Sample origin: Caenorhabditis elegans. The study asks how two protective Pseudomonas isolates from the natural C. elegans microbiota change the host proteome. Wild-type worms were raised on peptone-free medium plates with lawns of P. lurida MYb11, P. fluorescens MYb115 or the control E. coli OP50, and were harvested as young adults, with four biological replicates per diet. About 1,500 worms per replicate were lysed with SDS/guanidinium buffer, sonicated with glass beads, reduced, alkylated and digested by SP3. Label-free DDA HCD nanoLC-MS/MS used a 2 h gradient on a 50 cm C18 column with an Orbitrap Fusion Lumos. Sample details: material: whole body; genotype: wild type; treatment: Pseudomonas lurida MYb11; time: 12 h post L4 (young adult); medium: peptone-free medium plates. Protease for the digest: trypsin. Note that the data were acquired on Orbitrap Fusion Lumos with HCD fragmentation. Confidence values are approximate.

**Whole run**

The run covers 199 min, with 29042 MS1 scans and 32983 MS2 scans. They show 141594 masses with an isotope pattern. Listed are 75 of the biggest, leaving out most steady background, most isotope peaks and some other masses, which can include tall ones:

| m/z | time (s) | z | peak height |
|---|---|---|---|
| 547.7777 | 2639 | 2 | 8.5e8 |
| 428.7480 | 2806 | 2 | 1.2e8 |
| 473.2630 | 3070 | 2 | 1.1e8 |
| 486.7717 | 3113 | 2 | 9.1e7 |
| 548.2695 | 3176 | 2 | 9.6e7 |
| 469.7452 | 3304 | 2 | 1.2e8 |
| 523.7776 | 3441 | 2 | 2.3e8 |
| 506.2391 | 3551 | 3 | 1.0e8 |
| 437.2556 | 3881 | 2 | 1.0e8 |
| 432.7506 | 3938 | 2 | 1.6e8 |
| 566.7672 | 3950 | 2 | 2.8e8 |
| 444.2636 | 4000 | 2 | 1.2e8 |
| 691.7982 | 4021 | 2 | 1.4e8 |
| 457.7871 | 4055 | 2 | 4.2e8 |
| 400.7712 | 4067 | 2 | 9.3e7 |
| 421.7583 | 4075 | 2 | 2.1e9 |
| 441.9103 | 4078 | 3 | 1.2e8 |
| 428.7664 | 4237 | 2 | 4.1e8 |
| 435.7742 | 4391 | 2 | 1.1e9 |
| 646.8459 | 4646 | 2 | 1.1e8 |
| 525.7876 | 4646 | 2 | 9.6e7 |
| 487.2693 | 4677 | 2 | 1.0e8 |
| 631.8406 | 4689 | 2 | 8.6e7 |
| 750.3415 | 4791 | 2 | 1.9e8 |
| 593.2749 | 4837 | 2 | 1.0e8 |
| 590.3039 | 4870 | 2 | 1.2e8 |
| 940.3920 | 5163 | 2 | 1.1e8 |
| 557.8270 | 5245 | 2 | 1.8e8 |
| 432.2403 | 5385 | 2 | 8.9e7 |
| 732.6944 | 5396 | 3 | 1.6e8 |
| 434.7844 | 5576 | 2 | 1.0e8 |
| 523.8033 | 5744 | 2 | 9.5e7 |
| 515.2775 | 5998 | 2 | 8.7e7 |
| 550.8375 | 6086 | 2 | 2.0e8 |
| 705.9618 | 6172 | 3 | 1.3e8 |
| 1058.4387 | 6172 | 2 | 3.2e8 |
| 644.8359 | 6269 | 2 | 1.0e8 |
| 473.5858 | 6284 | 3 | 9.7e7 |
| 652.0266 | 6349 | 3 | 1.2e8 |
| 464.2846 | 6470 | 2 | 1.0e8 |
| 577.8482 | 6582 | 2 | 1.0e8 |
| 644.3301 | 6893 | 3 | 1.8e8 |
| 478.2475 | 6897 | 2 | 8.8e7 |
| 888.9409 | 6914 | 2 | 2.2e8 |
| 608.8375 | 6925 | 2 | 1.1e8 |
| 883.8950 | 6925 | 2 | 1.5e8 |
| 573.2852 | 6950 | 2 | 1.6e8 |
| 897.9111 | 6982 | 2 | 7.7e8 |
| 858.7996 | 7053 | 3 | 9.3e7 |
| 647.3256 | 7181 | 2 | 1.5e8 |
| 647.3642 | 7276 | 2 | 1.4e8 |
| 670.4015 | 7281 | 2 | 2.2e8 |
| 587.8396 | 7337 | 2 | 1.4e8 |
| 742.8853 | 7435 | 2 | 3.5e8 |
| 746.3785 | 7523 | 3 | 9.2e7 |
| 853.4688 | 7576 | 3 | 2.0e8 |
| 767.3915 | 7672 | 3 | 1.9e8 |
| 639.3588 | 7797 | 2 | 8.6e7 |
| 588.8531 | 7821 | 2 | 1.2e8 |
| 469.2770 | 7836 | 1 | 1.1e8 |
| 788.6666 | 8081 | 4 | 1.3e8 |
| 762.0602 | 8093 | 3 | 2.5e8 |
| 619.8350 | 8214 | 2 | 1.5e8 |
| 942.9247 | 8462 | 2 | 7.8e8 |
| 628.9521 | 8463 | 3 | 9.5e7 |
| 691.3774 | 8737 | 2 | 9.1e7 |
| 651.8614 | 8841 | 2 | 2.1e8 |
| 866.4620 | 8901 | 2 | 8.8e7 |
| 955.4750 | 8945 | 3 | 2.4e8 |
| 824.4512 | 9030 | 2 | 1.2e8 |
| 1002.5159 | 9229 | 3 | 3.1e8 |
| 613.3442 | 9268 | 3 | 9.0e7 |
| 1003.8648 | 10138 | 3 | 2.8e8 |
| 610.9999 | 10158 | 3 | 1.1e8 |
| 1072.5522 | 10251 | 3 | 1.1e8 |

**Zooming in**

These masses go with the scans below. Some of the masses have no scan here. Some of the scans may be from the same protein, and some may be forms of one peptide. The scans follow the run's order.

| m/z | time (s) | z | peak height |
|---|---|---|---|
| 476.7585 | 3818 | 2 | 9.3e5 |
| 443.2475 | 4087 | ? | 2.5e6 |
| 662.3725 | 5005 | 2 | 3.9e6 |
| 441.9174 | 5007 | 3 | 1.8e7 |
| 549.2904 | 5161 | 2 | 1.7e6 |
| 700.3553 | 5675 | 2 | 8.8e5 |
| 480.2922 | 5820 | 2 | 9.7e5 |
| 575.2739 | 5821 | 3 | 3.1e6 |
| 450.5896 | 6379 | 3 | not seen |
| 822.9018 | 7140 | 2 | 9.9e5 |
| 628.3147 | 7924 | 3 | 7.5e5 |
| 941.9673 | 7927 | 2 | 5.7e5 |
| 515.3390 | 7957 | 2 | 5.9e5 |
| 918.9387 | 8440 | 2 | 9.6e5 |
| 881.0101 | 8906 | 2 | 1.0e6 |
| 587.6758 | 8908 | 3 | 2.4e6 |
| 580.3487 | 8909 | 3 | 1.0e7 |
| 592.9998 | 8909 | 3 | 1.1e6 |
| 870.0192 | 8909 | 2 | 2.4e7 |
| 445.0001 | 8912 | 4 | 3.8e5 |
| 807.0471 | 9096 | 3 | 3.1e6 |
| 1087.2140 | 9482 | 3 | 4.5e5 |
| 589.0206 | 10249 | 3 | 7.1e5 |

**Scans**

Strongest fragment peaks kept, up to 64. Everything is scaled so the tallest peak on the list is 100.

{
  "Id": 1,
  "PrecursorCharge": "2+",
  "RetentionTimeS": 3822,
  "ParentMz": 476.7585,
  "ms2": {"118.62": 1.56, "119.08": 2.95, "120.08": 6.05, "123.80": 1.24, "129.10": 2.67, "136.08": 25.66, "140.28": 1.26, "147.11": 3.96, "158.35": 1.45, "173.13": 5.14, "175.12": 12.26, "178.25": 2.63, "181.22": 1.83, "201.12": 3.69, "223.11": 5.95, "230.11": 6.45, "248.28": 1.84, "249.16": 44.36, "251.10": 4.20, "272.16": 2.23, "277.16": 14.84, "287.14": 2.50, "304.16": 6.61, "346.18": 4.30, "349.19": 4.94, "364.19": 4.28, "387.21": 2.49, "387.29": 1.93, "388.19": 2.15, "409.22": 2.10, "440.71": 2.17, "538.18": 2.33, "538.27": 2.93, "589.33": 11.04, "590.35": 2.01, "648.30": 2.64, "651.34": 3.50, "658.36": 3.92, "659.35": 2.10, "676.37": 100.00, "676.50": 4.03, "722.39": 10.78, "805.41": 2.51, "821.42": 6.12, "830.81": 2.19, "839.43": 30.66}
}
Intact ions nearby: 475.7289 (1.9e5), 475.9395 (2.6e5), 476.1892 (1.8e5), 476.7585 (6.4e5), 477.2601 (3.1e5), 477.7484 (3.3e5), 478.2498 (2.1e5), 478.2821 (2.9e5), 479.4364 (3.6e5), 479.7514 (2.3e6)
Best hit: IYSIATER [confident, 99%]
Peak assignments:
  136.08 imm Y
  173.13 int. SI-CO
  175.12 y1
  201.12 int. SI
  223.11 int. YS-CO
  230.11 y4-NH3(2+)
  249.16 a2
  251.10 int. YS
  272.16 int. SIA
  277.16 b2
  287.14 y2-NH3
  304.16 y2
  346.18 b3-H2O
  364.19 b3
  388.19 y3-NH3
  589.33 y5
  658.36 y6-H2O
  676.37 y6
  821.42 y7-H2O
  839.43 y7

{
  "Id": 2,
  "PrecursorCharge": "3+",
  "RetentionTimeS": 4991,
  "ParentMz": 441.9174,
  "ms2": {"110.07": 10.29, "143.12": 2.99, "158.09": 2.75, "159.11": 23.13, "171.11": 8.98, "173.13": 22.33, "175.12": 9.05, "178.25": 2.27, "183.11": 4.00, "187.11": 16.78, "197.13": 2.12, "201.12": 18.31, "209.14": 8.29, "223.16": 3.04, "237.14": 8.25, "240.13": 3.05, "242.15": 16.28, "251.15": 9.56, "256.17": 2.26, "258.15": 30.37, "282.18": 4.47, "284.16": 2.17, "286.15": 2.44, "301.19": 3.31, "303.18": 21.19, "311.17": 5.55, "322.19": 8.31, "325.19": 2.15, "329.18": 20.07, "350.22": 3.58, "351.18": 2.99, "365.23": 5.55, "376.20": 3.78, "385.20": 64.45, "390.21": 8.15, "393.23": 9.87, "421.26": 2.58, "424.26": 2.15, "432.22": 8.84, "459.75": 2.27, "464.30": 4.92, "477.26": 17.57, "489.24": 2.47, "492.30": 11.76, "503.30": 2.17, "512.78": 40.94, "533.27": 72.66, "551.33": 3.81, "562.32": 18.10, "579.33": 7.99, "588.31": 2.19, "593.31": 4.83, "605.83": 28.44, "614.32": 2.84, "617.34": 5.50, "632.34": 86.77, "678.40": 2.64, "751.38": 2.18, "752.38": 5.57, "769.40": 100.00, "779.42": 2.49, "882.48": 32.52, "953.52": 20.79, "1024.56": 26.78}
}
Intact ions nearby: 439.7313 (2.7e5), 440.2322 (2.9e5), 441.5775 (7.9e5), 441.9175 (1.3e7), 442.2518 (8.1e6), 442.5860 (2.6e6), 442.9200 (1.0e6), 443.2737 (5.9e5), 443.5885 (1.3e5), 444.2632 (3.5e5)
Best hit: ISVAALHVTEGAR [confident, 99%]
Peak assignments:
  110.07 imm H
  143.12 int. VA-CO
  158.09 y1-NH3
  159.11 int. SV-CO
  171.11 int. VA
  173.13 a2
  175.12 y1
  183.11 b2-H2O
  187.11 int. SV
  201.12 b2
  209.14 int. HV-CO
  223.16 int. LH-CO
  237.14 int. HV
  240.13 int. SVA-H2O
  242.15 int. VAA
  251.15 int. LH
  256.17 int. AAL
  258.15 int. SVA
  282.18 b3-H2O
  286.15 y3-NH3
  303.18 y3
  322.19 int. ALH
  329.18 int. SVAA
  350.22 int. LHV
  376.20 y7-H2O(2+)
  385.20 y7(2+)
  393.23 int. AALH
  421.26 int. ALHV
  432.22 y4
  477.26 y9(2+)
  512.78 y10(2+)
  533.27 y5
  562.32 y11(2+)
  605.83 y12(2+)
  632.34 y6
  751.38 y7-H2O
  752.38 y7-NH3
  769.40 y7
  882.48 y8
  953.52 y9
  1024.56 y10

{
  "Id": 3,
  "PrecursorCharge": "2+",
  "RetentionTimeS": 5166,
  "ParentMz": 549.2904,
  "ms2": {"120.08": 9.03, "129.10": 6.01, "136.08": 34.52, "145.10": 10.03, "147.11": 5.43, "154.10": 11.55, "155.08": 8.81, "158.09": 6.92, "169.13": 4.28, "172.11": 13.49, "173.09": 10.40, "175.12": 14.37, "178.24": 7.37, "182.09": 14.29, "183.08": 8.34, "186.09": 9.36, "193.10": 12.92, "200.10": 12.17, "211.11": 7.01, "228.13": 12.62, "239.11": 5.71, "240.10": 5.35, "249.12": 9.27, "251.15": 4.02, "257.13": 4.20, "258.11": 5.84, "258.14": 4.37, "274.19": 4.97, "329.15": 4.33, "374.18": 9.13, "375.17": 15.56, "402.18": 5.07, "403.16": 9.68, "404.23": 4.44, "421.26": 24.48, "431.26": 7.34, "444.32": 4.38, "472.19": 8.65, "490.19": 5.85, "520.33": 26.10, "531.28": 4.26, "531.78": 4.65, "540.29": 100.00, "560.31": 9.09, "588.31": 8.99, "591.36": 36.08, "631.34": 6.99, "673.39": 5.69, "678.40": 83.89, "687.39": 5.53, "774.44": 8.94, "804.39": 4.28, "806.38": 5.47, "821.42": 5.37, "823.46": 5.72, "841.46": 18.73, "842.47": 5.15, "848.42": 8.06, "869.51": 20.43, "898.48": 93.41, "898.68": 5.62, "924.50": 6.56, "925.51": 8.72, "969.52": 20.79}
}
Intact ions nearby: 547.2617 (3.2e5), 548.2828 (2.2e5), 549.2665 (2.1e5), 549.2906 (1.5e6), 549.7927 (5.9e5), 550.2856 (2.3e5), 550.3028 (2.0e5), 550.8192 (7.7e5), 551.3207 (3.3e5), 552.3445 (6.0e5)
Best hit: QAGYSAVFVR [confident, 99%]
Peak assignments:
  120.08 imm F
  136.08 imm Y
  158.09 y1-NH3
  172.11 a2
  175.12 y1
  182.09 b2-H2O
  183.08 b2-NH3
  200.10 b2
  239.11 b3-H2O
  240.10 b3-NH3
  257.13 b3
  258.14 int. SAV
  274.19 y2
  402.18 b4-H2O
  403.16 b4-NH3
  404.23 y3-NH3
  421.26 y3
  490.19 b5-NH3
  520.33 y4
  540.29 precursor-H2O(2+)
  591.36 y5
  678.40 y6
  806.38 b8-H2O
  823.46 y7-H2O
  841.46 y7
  898.48 y8
  969.52 y9

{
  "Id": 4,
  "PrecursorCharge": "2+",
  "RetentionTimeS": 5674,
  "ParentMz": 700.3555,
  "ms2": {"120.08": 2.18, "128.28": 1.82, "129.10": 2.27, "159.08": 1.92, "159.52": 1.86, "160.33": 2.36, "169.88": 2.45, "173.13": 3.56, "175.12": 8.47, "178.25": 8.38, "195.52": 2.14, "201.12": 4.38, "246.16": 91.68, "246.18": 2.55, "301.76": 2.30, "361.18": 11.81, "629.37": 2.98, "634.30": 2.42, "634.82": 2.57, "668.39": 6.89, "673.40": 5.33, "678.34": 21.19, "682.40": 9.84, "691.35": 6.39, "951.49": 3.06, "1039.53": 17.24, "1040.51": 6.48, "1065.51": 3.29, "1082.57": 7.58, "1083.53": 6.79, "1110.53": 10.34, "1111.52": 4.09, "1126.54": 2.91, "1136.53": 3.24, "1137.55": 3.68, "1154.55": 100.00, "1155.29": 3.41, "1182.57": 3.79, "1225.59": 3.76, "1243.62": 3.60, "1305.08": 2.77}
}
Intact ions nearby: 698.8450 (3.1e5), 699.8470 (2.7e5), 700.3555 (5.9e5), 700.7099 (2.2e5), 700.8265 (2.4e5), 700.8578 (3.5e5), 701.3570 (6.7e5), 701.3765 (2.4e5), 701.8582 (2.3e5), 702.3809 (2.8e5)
Best hit: unknown

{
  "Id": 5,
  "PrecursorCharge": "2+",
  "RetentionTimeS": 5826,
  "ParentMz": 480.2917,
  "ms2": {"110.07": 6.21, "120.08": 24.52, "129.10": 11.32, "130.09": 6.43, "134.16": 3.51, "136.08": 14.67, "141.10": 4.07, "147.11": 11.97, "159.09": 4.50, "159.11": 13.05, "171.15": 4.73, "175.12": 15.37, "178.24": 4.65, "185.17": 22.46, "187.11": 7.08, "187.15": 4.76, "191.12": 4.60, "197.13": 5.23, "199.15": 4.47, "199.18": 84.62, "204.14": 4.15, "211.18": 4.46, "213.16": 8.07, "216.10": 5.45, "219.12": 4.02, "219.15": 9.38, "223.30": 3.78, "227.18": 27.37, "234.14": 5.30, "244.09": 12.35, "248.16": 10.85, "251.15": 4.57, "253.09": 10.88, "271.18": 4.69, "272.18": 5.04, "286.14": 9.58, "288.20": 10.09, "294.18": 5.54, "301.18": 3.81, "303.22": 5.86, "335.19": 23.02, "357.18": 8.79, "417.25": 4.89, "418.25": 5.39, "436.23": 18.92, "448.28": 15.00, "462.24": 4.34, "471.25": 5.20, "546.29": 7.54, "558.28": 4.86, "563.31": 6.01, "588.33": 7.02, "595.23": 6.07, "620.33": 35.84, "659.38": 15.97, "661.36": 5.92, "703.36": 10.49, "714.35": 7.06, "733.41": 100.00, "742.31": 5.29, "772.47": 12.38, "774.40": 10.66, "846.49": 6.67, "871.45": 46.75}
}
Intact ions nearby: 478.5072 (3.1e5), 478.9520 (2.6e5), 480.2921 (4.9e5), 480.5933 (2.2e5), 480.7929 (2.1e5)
Best hit: LIIGDISTK [confident, 99%]
Peak assignments:
  129.10 y1-H2O
  130.09 y1-NH3
  147.11 y1
  199.18 a2
  227.18 b2
  248.16 y2
  286.14 int. IGD
  335.19 y3
  448.28 y4
  563.31 y5
  620.33 y6
  733.41 y7
  846.49 y8
Probably mixed in: VLNELPADYHLR, charge 3, m/z 480.59; its peaks: y1 175.12, b2 213.16, y2 288.20, y4 588.33, y5 703.36, y6 774.40, y7 871.45

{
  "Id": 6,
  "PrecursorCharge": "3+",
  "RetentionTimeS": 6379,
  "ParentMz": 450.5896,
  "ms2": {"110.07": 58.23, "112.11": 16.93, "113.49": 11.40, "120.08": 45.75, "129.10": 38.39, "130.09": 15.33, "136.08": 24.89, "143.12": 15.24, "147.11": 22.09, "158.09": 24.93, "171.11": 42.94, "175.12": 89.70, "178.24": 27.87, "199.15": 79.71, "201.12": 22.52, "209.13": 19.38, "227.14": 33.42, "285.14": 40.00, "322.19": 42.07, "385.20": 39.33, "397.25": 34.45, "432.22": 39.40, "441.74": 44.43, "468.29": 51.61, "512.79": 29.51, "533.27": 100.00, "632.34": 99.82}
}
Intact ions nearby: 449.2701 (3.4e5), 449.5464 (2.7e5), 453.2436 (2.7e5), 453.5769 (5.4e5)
Against scan 2, the neutral mass is about 26.02 Da heavier. Recurring here: scan 2's y1, y4, y5, y6, y7(2+) and y10(2+). Shifted by that mass: that scan's b2 to 227.14.
Best hit: (+26)-ISVAALHVTEGAR [probable, 90%]
Peak assignments:
  110.07 imm H
  112.11 a1
  143.12 int. VA-CO
  158.09 y1-NH3
  171.11 int. VA
  175.12 y1
  199.15 a2
  201.12 int. VT
  209.13 b2-H2O
  227.14 b2
  322.19 int. ALH
  385.20 y7(2+)
  397.25 b4
  432.22 y4
  441.74 y8(2+)
  468.29 b5
  512.79 y10(2+)
  533.27 y5
  632.34 y6

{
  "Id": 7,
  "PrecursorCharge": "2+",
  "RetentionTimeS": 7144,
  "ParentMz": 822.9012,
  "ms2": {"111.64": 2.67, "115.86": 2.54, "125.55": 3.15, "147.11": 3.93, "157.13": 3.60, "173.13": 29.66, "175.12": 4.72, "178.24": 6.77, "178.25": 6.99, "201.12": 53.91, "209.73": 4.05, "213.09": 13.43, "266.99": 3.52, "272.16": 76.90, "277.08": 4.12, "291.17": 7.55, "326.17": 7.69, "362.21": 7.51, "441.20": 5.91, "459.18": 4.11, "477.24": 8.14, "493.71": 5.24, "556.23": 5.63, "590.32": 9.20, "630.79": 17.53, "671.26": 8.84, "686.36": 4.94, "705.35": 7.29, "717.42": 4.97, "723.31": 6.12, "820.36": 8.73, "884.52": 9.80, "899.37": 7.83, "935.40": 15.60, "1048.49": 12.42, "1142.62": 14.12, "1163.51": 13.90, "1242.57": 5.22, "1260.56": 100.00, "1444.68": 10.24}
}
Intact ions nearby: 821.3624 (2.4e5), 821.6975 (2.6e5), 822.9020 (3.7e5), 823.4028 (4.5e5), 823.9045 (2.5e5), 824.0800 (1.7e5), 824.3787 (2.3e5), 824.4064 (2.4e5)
Best hit: TVALPDIDDDLDASGK [confident, 99%]
Peak assignments:
  147.11 y1
  173.13 a2
  201.12 b2
  213.09 int. PD
  272.16 b3
  291.17 y3
  326.17 int. LPD
  362.21 y4
  441.20 int. PDID
  459.18 int. DIDD
  477.24 y5
  556.23 int. PDIDD
  590.32 y6
  630.79 y12(2+)
  671.26 int. PDIDDD
  705.35 y7
  820.36 y8
  935.40 y9
  1048.49 y10
  1163.51 y11
  1242.57 y12-H2O
  1260.56 y12
  1444.68 y14

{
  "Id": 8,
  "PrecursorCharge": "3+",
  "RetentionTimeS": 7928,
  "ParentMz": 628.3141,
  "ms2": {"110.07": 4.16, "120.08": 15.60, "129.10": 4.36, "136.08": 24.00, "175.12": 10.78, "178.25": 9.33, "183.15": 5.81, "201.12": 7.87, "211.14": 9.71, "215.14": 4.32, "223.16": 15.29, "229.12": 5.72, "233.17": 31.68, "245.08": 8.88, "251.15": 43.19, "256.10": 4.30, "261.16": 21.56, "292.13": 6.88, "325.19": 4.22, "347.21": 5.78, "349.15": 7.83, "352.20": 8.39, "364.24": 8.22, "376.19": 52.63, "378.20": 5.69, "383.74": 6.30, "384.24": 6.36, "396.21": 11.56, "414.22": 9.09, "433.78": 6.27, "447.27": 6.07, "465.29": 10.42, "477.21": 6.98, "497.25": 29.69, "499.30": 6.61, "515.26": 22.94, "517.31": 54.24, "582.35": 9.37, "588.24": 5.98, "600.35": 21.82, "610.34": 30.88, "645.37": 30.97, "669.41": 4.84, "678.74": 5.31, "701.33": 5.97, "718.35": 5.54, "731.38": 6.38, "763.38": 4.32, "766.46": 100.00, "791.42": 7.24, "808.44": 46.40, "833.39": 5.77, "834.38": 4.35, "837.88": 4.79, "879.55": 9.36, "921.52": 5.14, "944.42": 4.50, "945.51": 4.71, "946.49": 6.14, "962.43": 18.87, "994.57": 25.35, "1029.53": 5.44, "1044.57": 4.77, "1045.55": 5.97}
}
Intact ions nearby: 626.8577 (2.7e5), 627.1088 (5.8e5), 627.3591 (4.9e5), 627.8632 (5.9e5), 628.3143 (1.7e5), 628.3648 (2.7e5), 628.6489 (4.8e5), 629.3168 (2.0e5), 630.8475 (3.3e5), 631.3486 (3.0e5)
Best hit: QGYQQLDEIYQGLTAR [confident, 99%]
Peak assignments:
  136.08 imm Y
  175.12 y1
  347.21 y3
  349.15 b3
  396.21 y7-NH3(2+)
  477.21 b4
  499.30 y5-H2O
  517.31 y5
  588.24 b5-NH3
  645.37 y6
  701.33 b6-NH3
  718.35 b6
  791.42 y7-NH3
  808.44 y7
  833.39 b7
  921.52 y8
  944.42 b8-H2O
  962.43 b8

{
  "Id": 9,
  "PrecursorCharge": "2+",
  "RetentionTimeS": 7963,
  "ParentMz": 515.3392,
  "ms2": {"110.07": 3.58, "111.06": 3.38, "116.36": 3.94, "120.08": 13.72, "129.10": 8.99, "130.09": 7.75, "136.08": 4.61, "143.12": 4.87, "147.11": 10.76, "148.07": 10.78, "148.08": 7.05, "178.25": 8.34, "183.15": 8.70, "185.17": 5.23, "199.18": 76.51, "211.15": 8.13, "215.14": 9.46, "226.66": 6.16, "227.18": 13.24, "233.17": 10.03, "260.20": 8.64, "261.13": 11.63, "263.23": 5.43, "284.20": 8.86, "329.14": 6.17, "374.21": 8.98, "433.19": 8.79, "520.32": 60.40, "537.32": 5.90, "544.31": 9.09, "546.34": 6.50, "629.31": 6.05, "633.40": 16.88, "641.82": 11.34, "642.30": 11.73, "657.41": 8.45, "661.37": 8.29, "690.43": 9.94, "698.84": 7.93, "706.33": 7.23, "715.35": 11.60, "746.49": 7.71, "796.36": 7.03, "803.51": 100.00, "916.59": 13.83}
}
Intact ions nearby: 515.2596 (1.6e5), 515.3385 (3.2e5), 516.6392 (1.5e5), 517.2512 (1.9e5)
Best hit: IIGILPYIK [confident, 99%]
Peak assignments:
  129.10 y1-H2O
  130.09 y1-NH3
  136.08 imm Y
  147.11 y1
  183.15 int. LP-CO
  199.18 a2
  211.15 int. LP
  227.18 b2
  260.20 y2
  261.13 int. PY
  284.20 b3
  374.21 int. LPY
  520.32 y4
  633.40 y5
  746.49 y6
  803.51 y7
  916.59 y8

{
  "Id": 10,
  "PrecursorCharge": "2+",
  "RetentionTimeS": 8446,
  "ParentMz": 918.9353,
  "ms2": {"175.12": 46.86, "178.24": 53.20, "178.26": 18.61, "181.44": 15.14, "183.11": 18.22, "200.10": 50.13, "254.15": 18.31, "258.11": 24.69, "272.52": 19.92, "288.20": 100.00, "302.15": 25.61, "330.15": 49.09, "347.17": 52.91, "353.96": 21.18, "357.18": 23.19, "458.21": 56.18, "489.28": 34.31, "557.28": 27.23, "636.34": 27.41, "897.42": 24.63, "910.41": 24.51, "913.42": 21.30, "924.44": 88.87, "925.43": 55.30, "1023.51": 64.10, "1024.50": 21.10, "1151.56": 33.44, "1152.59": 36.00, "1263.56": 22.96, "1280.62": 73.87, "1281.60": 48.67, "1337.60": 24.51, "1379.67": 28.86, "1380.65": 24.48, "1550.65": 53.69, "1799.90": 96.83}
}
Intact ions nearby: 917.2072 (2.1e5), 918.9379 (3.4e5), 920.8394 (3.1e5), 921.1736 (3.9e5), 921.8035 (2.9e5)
Best hit: (pyro)-QFAQVEQVC(cam)QFTVNR [confident, 99%]
Peak assignments:
  175.12 y1
  200.10 int. AQ
  258.11 int. EQ
  302.15 a3
  330.15 b3
  347.17 int. FAQ
  458.21 b4
  489.28 y4
  557.28 b5
  636.34 y5
  910.41 precursor-NH3(2+)
  924.44 y7
  1023.51 y8
  1151.56 y9
  1263.56 y10-NH3
  1280.62 y10
  1379.67 y11

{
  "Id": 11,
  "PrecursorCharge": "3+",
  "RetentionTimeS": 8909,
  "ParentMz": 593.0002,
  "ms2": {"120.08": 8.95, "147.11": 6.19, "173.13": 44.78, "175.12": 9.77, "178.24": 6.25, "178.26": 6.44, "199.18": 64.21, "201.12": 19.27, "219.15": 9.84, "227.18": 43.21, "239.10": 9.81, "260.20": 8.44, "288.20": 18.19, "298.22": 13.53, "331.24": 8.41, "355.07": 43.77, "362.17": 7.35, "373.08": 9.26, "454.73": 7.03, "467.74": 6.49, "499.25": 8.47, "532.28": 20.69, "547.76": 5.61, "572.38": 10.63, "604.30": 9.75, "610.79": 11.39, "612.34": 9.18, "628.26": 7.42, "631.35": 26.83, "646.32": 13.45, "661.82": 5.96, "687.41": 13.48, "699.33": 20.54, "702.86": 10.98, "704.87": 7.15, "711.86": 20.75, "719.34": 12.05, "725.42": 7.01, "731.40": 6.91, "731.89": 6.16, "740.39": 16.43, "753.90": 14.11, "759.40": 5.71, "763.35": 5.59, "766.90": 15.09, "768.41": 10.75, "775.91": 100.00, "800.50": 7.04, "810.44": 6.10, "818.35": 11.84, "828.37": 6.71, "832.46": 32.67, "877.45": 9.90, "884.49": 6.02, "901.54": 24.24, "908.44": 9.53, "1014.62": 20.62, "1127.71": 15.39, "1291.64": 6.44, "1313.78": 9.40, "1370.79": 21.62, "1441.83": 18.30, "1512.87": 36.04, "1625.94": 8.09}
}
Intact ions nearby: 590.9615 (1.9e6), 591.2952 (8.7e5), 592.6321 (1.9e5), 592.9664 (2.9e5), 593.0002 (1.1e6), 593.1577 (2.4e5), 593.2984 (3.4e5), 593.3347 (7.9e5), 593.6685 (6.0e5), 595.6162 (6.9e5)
Best hit: ILAAGGEIITLDQLALK with a potassium ion in place of a proton (+37.956 Da); the site is not settled [probable, 90%]
Peak assignments:
  147.11 y1
  199.18 a2
  227.18 b2
  260.20 y2
  298.22 b3
  331.24 y3
  572.38 y5
  687.41 y6
  704.87 y13(2+)
  731.40 y14-H2O(2+)
  731.89 y14-NH3(2+)
  740.39 y14(2+)
  766.90 y15-H2O(2+)
  775.91 y15(2+)
  800.50 y7
  832.46 y16(2+)
  901.54 y8
  1014.62 y9
  1127.71 y10

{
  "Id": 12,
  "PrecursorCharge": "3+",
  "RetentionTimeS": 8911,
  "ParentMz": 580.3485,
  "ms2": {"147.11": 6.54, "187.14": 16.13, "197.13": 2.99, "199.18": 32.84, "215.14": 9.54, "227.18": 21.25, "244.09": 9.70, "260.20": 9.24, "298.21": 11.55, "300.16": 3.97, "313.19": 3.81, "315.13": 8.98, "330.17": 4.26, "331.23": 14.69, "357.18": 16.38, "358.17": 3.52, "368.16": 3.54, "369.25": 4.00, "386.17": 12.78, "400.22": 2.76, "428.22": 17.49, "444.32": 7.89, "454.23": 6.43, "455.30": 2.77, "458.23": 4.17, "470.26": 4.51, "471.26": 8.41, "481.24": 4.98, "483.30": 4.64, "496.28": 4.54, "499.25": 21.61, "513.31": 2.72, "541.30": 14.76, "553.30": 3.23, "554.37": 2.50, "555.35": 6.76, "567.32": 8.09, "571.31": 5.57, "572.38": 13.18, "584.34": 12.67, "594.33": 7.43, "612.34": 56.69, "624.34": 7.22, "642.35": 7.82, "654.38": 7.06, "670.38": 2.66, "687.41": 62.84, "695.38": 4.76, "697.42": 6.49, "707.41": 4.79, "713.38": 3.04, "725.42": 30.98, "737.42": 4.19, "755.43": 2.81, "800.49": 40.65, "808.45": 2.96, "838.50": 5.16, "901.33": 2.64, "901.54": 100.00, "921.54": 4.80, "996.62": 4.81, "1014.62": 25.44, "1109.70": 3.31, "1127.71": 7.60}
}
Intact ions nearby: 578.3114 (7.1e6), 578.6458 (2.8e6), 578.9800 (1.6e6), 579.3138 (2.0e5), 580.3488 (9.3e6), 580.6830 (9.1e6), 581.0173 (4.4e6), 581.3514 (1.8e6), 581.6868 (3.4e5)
Relative to scan 11, the neutral mass is about 37.96 Da lighter. The peaks in common include scan 11's y2, y3, y5, y6, y7, y8, y9 and y10.
Best hit: ILAAGGEIITLDQLALK [confident, 99%]
Peak assignments:
  147.11 y1
  187.14 int. IT-CO
  197.13 int. IT-H2O
  199.18 a2
  215.14 int. IT
  227.18 b2
  244.09 int. DQ
  260.20 y2
  298.21 b3
  300.16 int. GEI
  313.19 int. QLA
  315.13 int. AGGE
  330.17 int. TLD
  331.23 y3
  357.18 int. LDQ
  369.25 b4
  428.22 int. DQLA
  444.32 y4
  455.30 a6
  458.23 int. TLDQ
  470.26 int. LDQL
  483.30 b6
  555.35 y5-NH3
  572.38 y5
  584.34 a7
  594.33 b7-H2O
  612.34 b7
  670.38 y6-NH3
  687.41 y6
  697.42 a8
  707.41 b8-H2O
  725.42 b8
  800.49 y7
  838.50 b9
  901.54 y8
  921.54 b10-H2O
  996.62 y9-H2O
  1014.62 y9
  1109.70 y10-H2O
  1127.71 y10

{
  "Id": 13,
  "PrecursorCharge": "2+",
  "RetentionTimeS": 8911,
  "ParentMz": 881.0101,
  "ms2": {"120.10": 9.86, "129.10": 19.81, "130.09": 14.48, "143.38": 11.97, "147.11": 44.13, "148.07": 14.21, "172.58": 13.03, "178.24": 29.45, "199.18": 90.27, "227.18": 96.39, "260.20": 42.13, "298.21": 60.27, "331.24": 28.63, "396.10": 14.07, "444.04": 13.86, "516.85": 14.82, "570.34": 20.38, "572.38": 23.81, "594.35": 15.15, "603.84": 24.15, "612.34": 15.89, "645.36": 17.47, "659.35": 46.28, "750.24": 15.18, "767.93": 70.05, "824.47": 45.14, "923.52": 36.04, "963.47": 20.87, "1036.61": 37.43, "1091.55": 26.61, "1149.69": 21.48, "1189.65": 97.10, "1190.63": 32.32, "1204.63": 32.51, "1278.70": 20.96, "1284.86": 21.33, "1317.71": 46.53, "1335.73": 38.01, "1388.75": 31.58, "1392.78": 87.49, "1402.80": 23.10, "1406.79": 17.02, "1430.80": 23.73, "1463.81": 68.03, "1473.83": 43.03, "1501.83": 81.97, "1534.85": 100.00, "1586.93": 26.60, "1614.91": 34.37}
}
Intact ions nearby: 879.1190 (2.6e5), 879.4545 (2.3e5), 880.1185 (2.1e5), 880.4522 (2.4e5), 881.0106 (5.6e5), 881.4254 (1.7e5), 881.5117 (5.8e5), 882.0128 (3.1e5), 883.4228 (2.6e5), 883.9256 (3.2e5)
Against scan 12, the neutral mass is about 21.98 Da heavier. Shared peaks include that scan's b2, b3, b7, y1, y2, y3 and y5. Shifted by that mass: that scan's y8 to 923.52, y9 to 1036.61, y10 to 1149.69.
Best hit: ILAAGGEIITLDQLALK plus a sodium ion in place of a proton (+21.982 Da), site not determined [probable, 90%]
Peak assignments:
  129.10 y1-H2O
  130.09 y1-NH3
  147.11 y1
  199.18 a2
  227.18 b2
  260.20 y2
  298.21 b3
  331.24 y3
  572.38 y5
  612.34 b7
  767.93 y15(2+)
  824.47 y16(2+)
  923.52 y8
  1036.61 y9
  1149.69 y10
  1189.65 b12
  1317.71 b13
  1392.78 y13
  1402.80 a14
  1430.80 b14
  1463.81 y14
  1473.83 a15
  1501.83 b15
  1534.85 y15
  1614.91 b16

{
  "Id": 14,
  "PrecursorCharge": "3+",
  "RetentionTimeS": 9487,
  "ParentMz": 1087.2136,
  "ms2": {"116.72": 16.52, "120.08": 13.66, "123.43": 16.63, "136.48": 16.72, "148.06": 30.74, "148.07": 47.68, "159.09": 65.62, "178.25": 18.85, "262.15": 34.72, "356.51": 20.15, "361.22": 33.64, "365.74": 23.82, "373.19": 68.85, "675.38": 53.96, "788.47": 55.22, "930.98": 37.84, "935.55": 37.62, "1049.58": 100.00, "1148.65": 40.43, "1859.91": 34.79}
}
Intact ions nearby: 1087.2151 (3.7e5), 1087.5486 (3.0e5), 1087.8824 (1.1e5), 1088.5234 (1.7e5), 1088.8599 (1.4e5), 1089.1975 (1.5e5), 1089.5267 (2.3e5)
Best hit: SVWIQVTSPTNWPSNANNNVNFINSIVSR with an M+1 precursor [unlikely, 25%]; alternatively SVWIQVTSPTNWPSNANNN(deam)VNFINSIVSR [unlikely, 20%]; alternatively SVWIQVTSPTNWPSN(deam)ANNNVNFINSIVSR [unlikely, 20%]; alternatively SVWIQVTSPTNWPSNAN(deam)NNVNFINSIVSR [unlikely, 15%]
The extra dalton could be deamidation or an isotope peak.
Peak assignments for the first candidate:
  120.08 imm F
  159.09 imm W
  262.15 y2
  361.22 y3
  373.19 b3
  675.38 y6
  788.47 y7
  935.55 y8
  1049.58 y9
  1148.65 y10
  1859.91 y17

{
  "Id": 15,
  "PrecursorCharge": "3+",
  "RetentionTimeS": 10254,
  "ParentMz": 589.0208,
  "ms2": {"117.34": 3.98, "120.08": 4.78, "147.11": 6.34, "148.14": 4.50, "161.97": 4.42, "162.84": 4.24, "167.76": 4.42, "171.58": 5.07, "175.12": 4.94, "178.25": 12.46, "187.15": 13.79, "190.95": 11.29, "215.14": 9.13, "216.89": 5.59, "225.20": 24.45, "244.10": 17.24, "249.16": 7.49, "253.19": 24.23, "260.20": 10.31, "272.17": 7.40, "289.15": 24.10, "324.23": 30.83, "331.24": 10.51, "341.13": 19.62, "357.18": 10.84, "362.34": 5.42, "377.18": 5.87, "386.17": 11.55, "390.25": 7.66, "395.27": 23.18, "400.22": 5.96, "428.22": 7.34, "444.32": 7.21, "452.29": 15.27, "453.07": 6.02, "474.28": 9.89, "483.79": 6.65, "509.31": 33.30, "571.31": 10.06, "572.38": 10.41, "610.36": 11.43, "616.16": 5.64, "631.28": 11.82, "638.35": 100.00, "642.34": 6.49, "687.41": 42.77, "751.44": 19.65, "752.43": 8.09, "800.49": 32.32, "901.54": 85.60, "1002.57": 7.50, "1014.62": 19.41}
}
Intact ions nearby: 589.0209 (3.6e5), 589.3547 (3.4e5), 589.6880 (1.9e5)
Against scan 12, the neutral mass is about 26.02 Da heavier. Recurring here: scan 12's y2, y3, y4, y5, y6, y7, y8 and y9. Shifted by that mass: scan 12's b2 to 253.19, b3 to 324.23, b4 to 395.27, b6 to 509.31, b7 to 638.35.
Best hit: (+26)-ILAAGGEIITLDQLALK [probable, 90%]
Peak assignments:
  147.11 y1
  187.15 int. IT-CO
  215.14 int. IT
  225.20 a2
  244.10 int. DQ
  253.19 b2
  260.20 y2
  324.23 b3
  331.24 y3
  357.18 int. LDQ
  395.27 b4
  428.22 int. DQLA
  444.32 y4
  452.29 b5
  509.31 b6
  572.38 y5
  610.36 a7
  638.35 b7
  687.41 y6
  751.44 b8
  800.49 y7
  901.54 y8
  1014.62 y9

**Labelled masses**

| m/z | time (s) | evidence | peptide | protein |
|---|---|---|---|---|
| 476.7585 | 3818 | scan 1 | IYSIATER | 26S proteasome non-ATPase regulatory subunit 5 (Q20058) |
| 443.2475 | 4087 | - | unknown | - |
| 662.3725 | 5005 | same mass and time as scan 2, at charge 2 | ISVAALHVTEGAR | rpl-18 |
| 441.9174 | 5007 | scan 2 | ISVAALHVTEGAR | rpl-18 |
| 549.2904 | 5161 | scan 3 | QAGYSAVFVR | lys-8 |
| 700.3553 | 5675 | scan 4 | unknown | - |
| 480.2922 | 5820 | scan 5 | LIIGDISTK | 26S proteasome non-ATPase regulatory subunit 5 (Q20058) |
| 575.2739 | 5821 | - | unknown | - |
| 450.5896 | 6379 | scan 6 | (+26)-ISVAALHVTEGAR | rpl-18 |
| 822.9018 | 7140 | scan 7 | TVALPDIDDDLDASGK | rpb-2 |
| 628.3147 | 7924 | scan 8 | QGYQQLDEIYQGLTAR | lys-8 |
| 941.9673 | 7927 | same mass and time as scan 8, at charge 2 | QGYQQLDEIYQGLTAR | lys-8 |
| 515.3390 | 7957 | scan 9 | IIGILPYIK | rpb-2 |
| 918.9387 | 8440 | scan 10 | (pyro)-QFAQVEQVC(cam)QFTVNR | lys-8 |
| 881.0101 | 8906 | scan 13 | ILAAGGEIITLDQLALK with a sodium ion in place of a proton (+21.982 Da); the site is not settled | rpl-18 |
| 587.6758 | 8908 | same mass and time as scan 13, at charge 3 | ILAAGGEIITLDQLALK and a sodium ion in place of a proton (+21.982 Da), position not fixed by the fragments | rpl-18 |
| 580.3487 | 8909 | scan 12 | ILAAGGEIITLDQLALK | rpl-18 |
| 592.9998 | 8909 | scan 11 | ILAAGGEIITLDQLALK plus a potassium ion in place of a proton (+37.956 Da), site not determined | rpl-18 |
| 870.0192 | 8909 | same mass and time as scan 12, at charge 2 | ILAAGGEIITLDQLALK | rpl-18 |
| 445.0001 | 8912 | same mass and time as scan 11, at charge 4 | ILAAGGEIITLDQLALK with a potassium ion in place of a proton (+37.956 Da) (unlocalised) | rpl-18 |
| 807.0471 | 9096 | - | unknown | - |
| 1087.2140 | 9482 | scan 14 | SVWIQVTSPTNWPSNANNNVNFINSIVSR with an M+1 precursor (only a guess) | lys-8, if the peptide is right |
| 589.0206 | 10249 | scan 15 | (+26)-ILAAGGEIITLDQLALK | rpl-18 |

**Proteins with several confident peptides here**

- Scans 1 and 5: 2 peptides of 26S proteasome non-ATPase regulatory subunit 5 (CELE_F35G12.12, Q20058). These scans cover residues 67-75 and 174-181 of its 491 residues.
- Scans 2, 6, 11, 12, 13 and 15: 2 peptides of Large ribosomal subunit protein eL18 (rpl-18, O45946). These scans cover residues 98-110 and 113-129 of its 188 residues.
- Scans 3, 8 and 10: 3 peptides of LYSozyme (lys-8, Q09975). These scans cover residues 75-84, 125-140 and 241-255 of its 286 residues. Scan 14 may belong here too.
- Scans 7 and 9: 2 peptides of DNA-directed RNA polymerase II subunit RPB2 (rpb-2, Q10578). These scans cover residues 262-270 and 876-891 of its 1193 residues.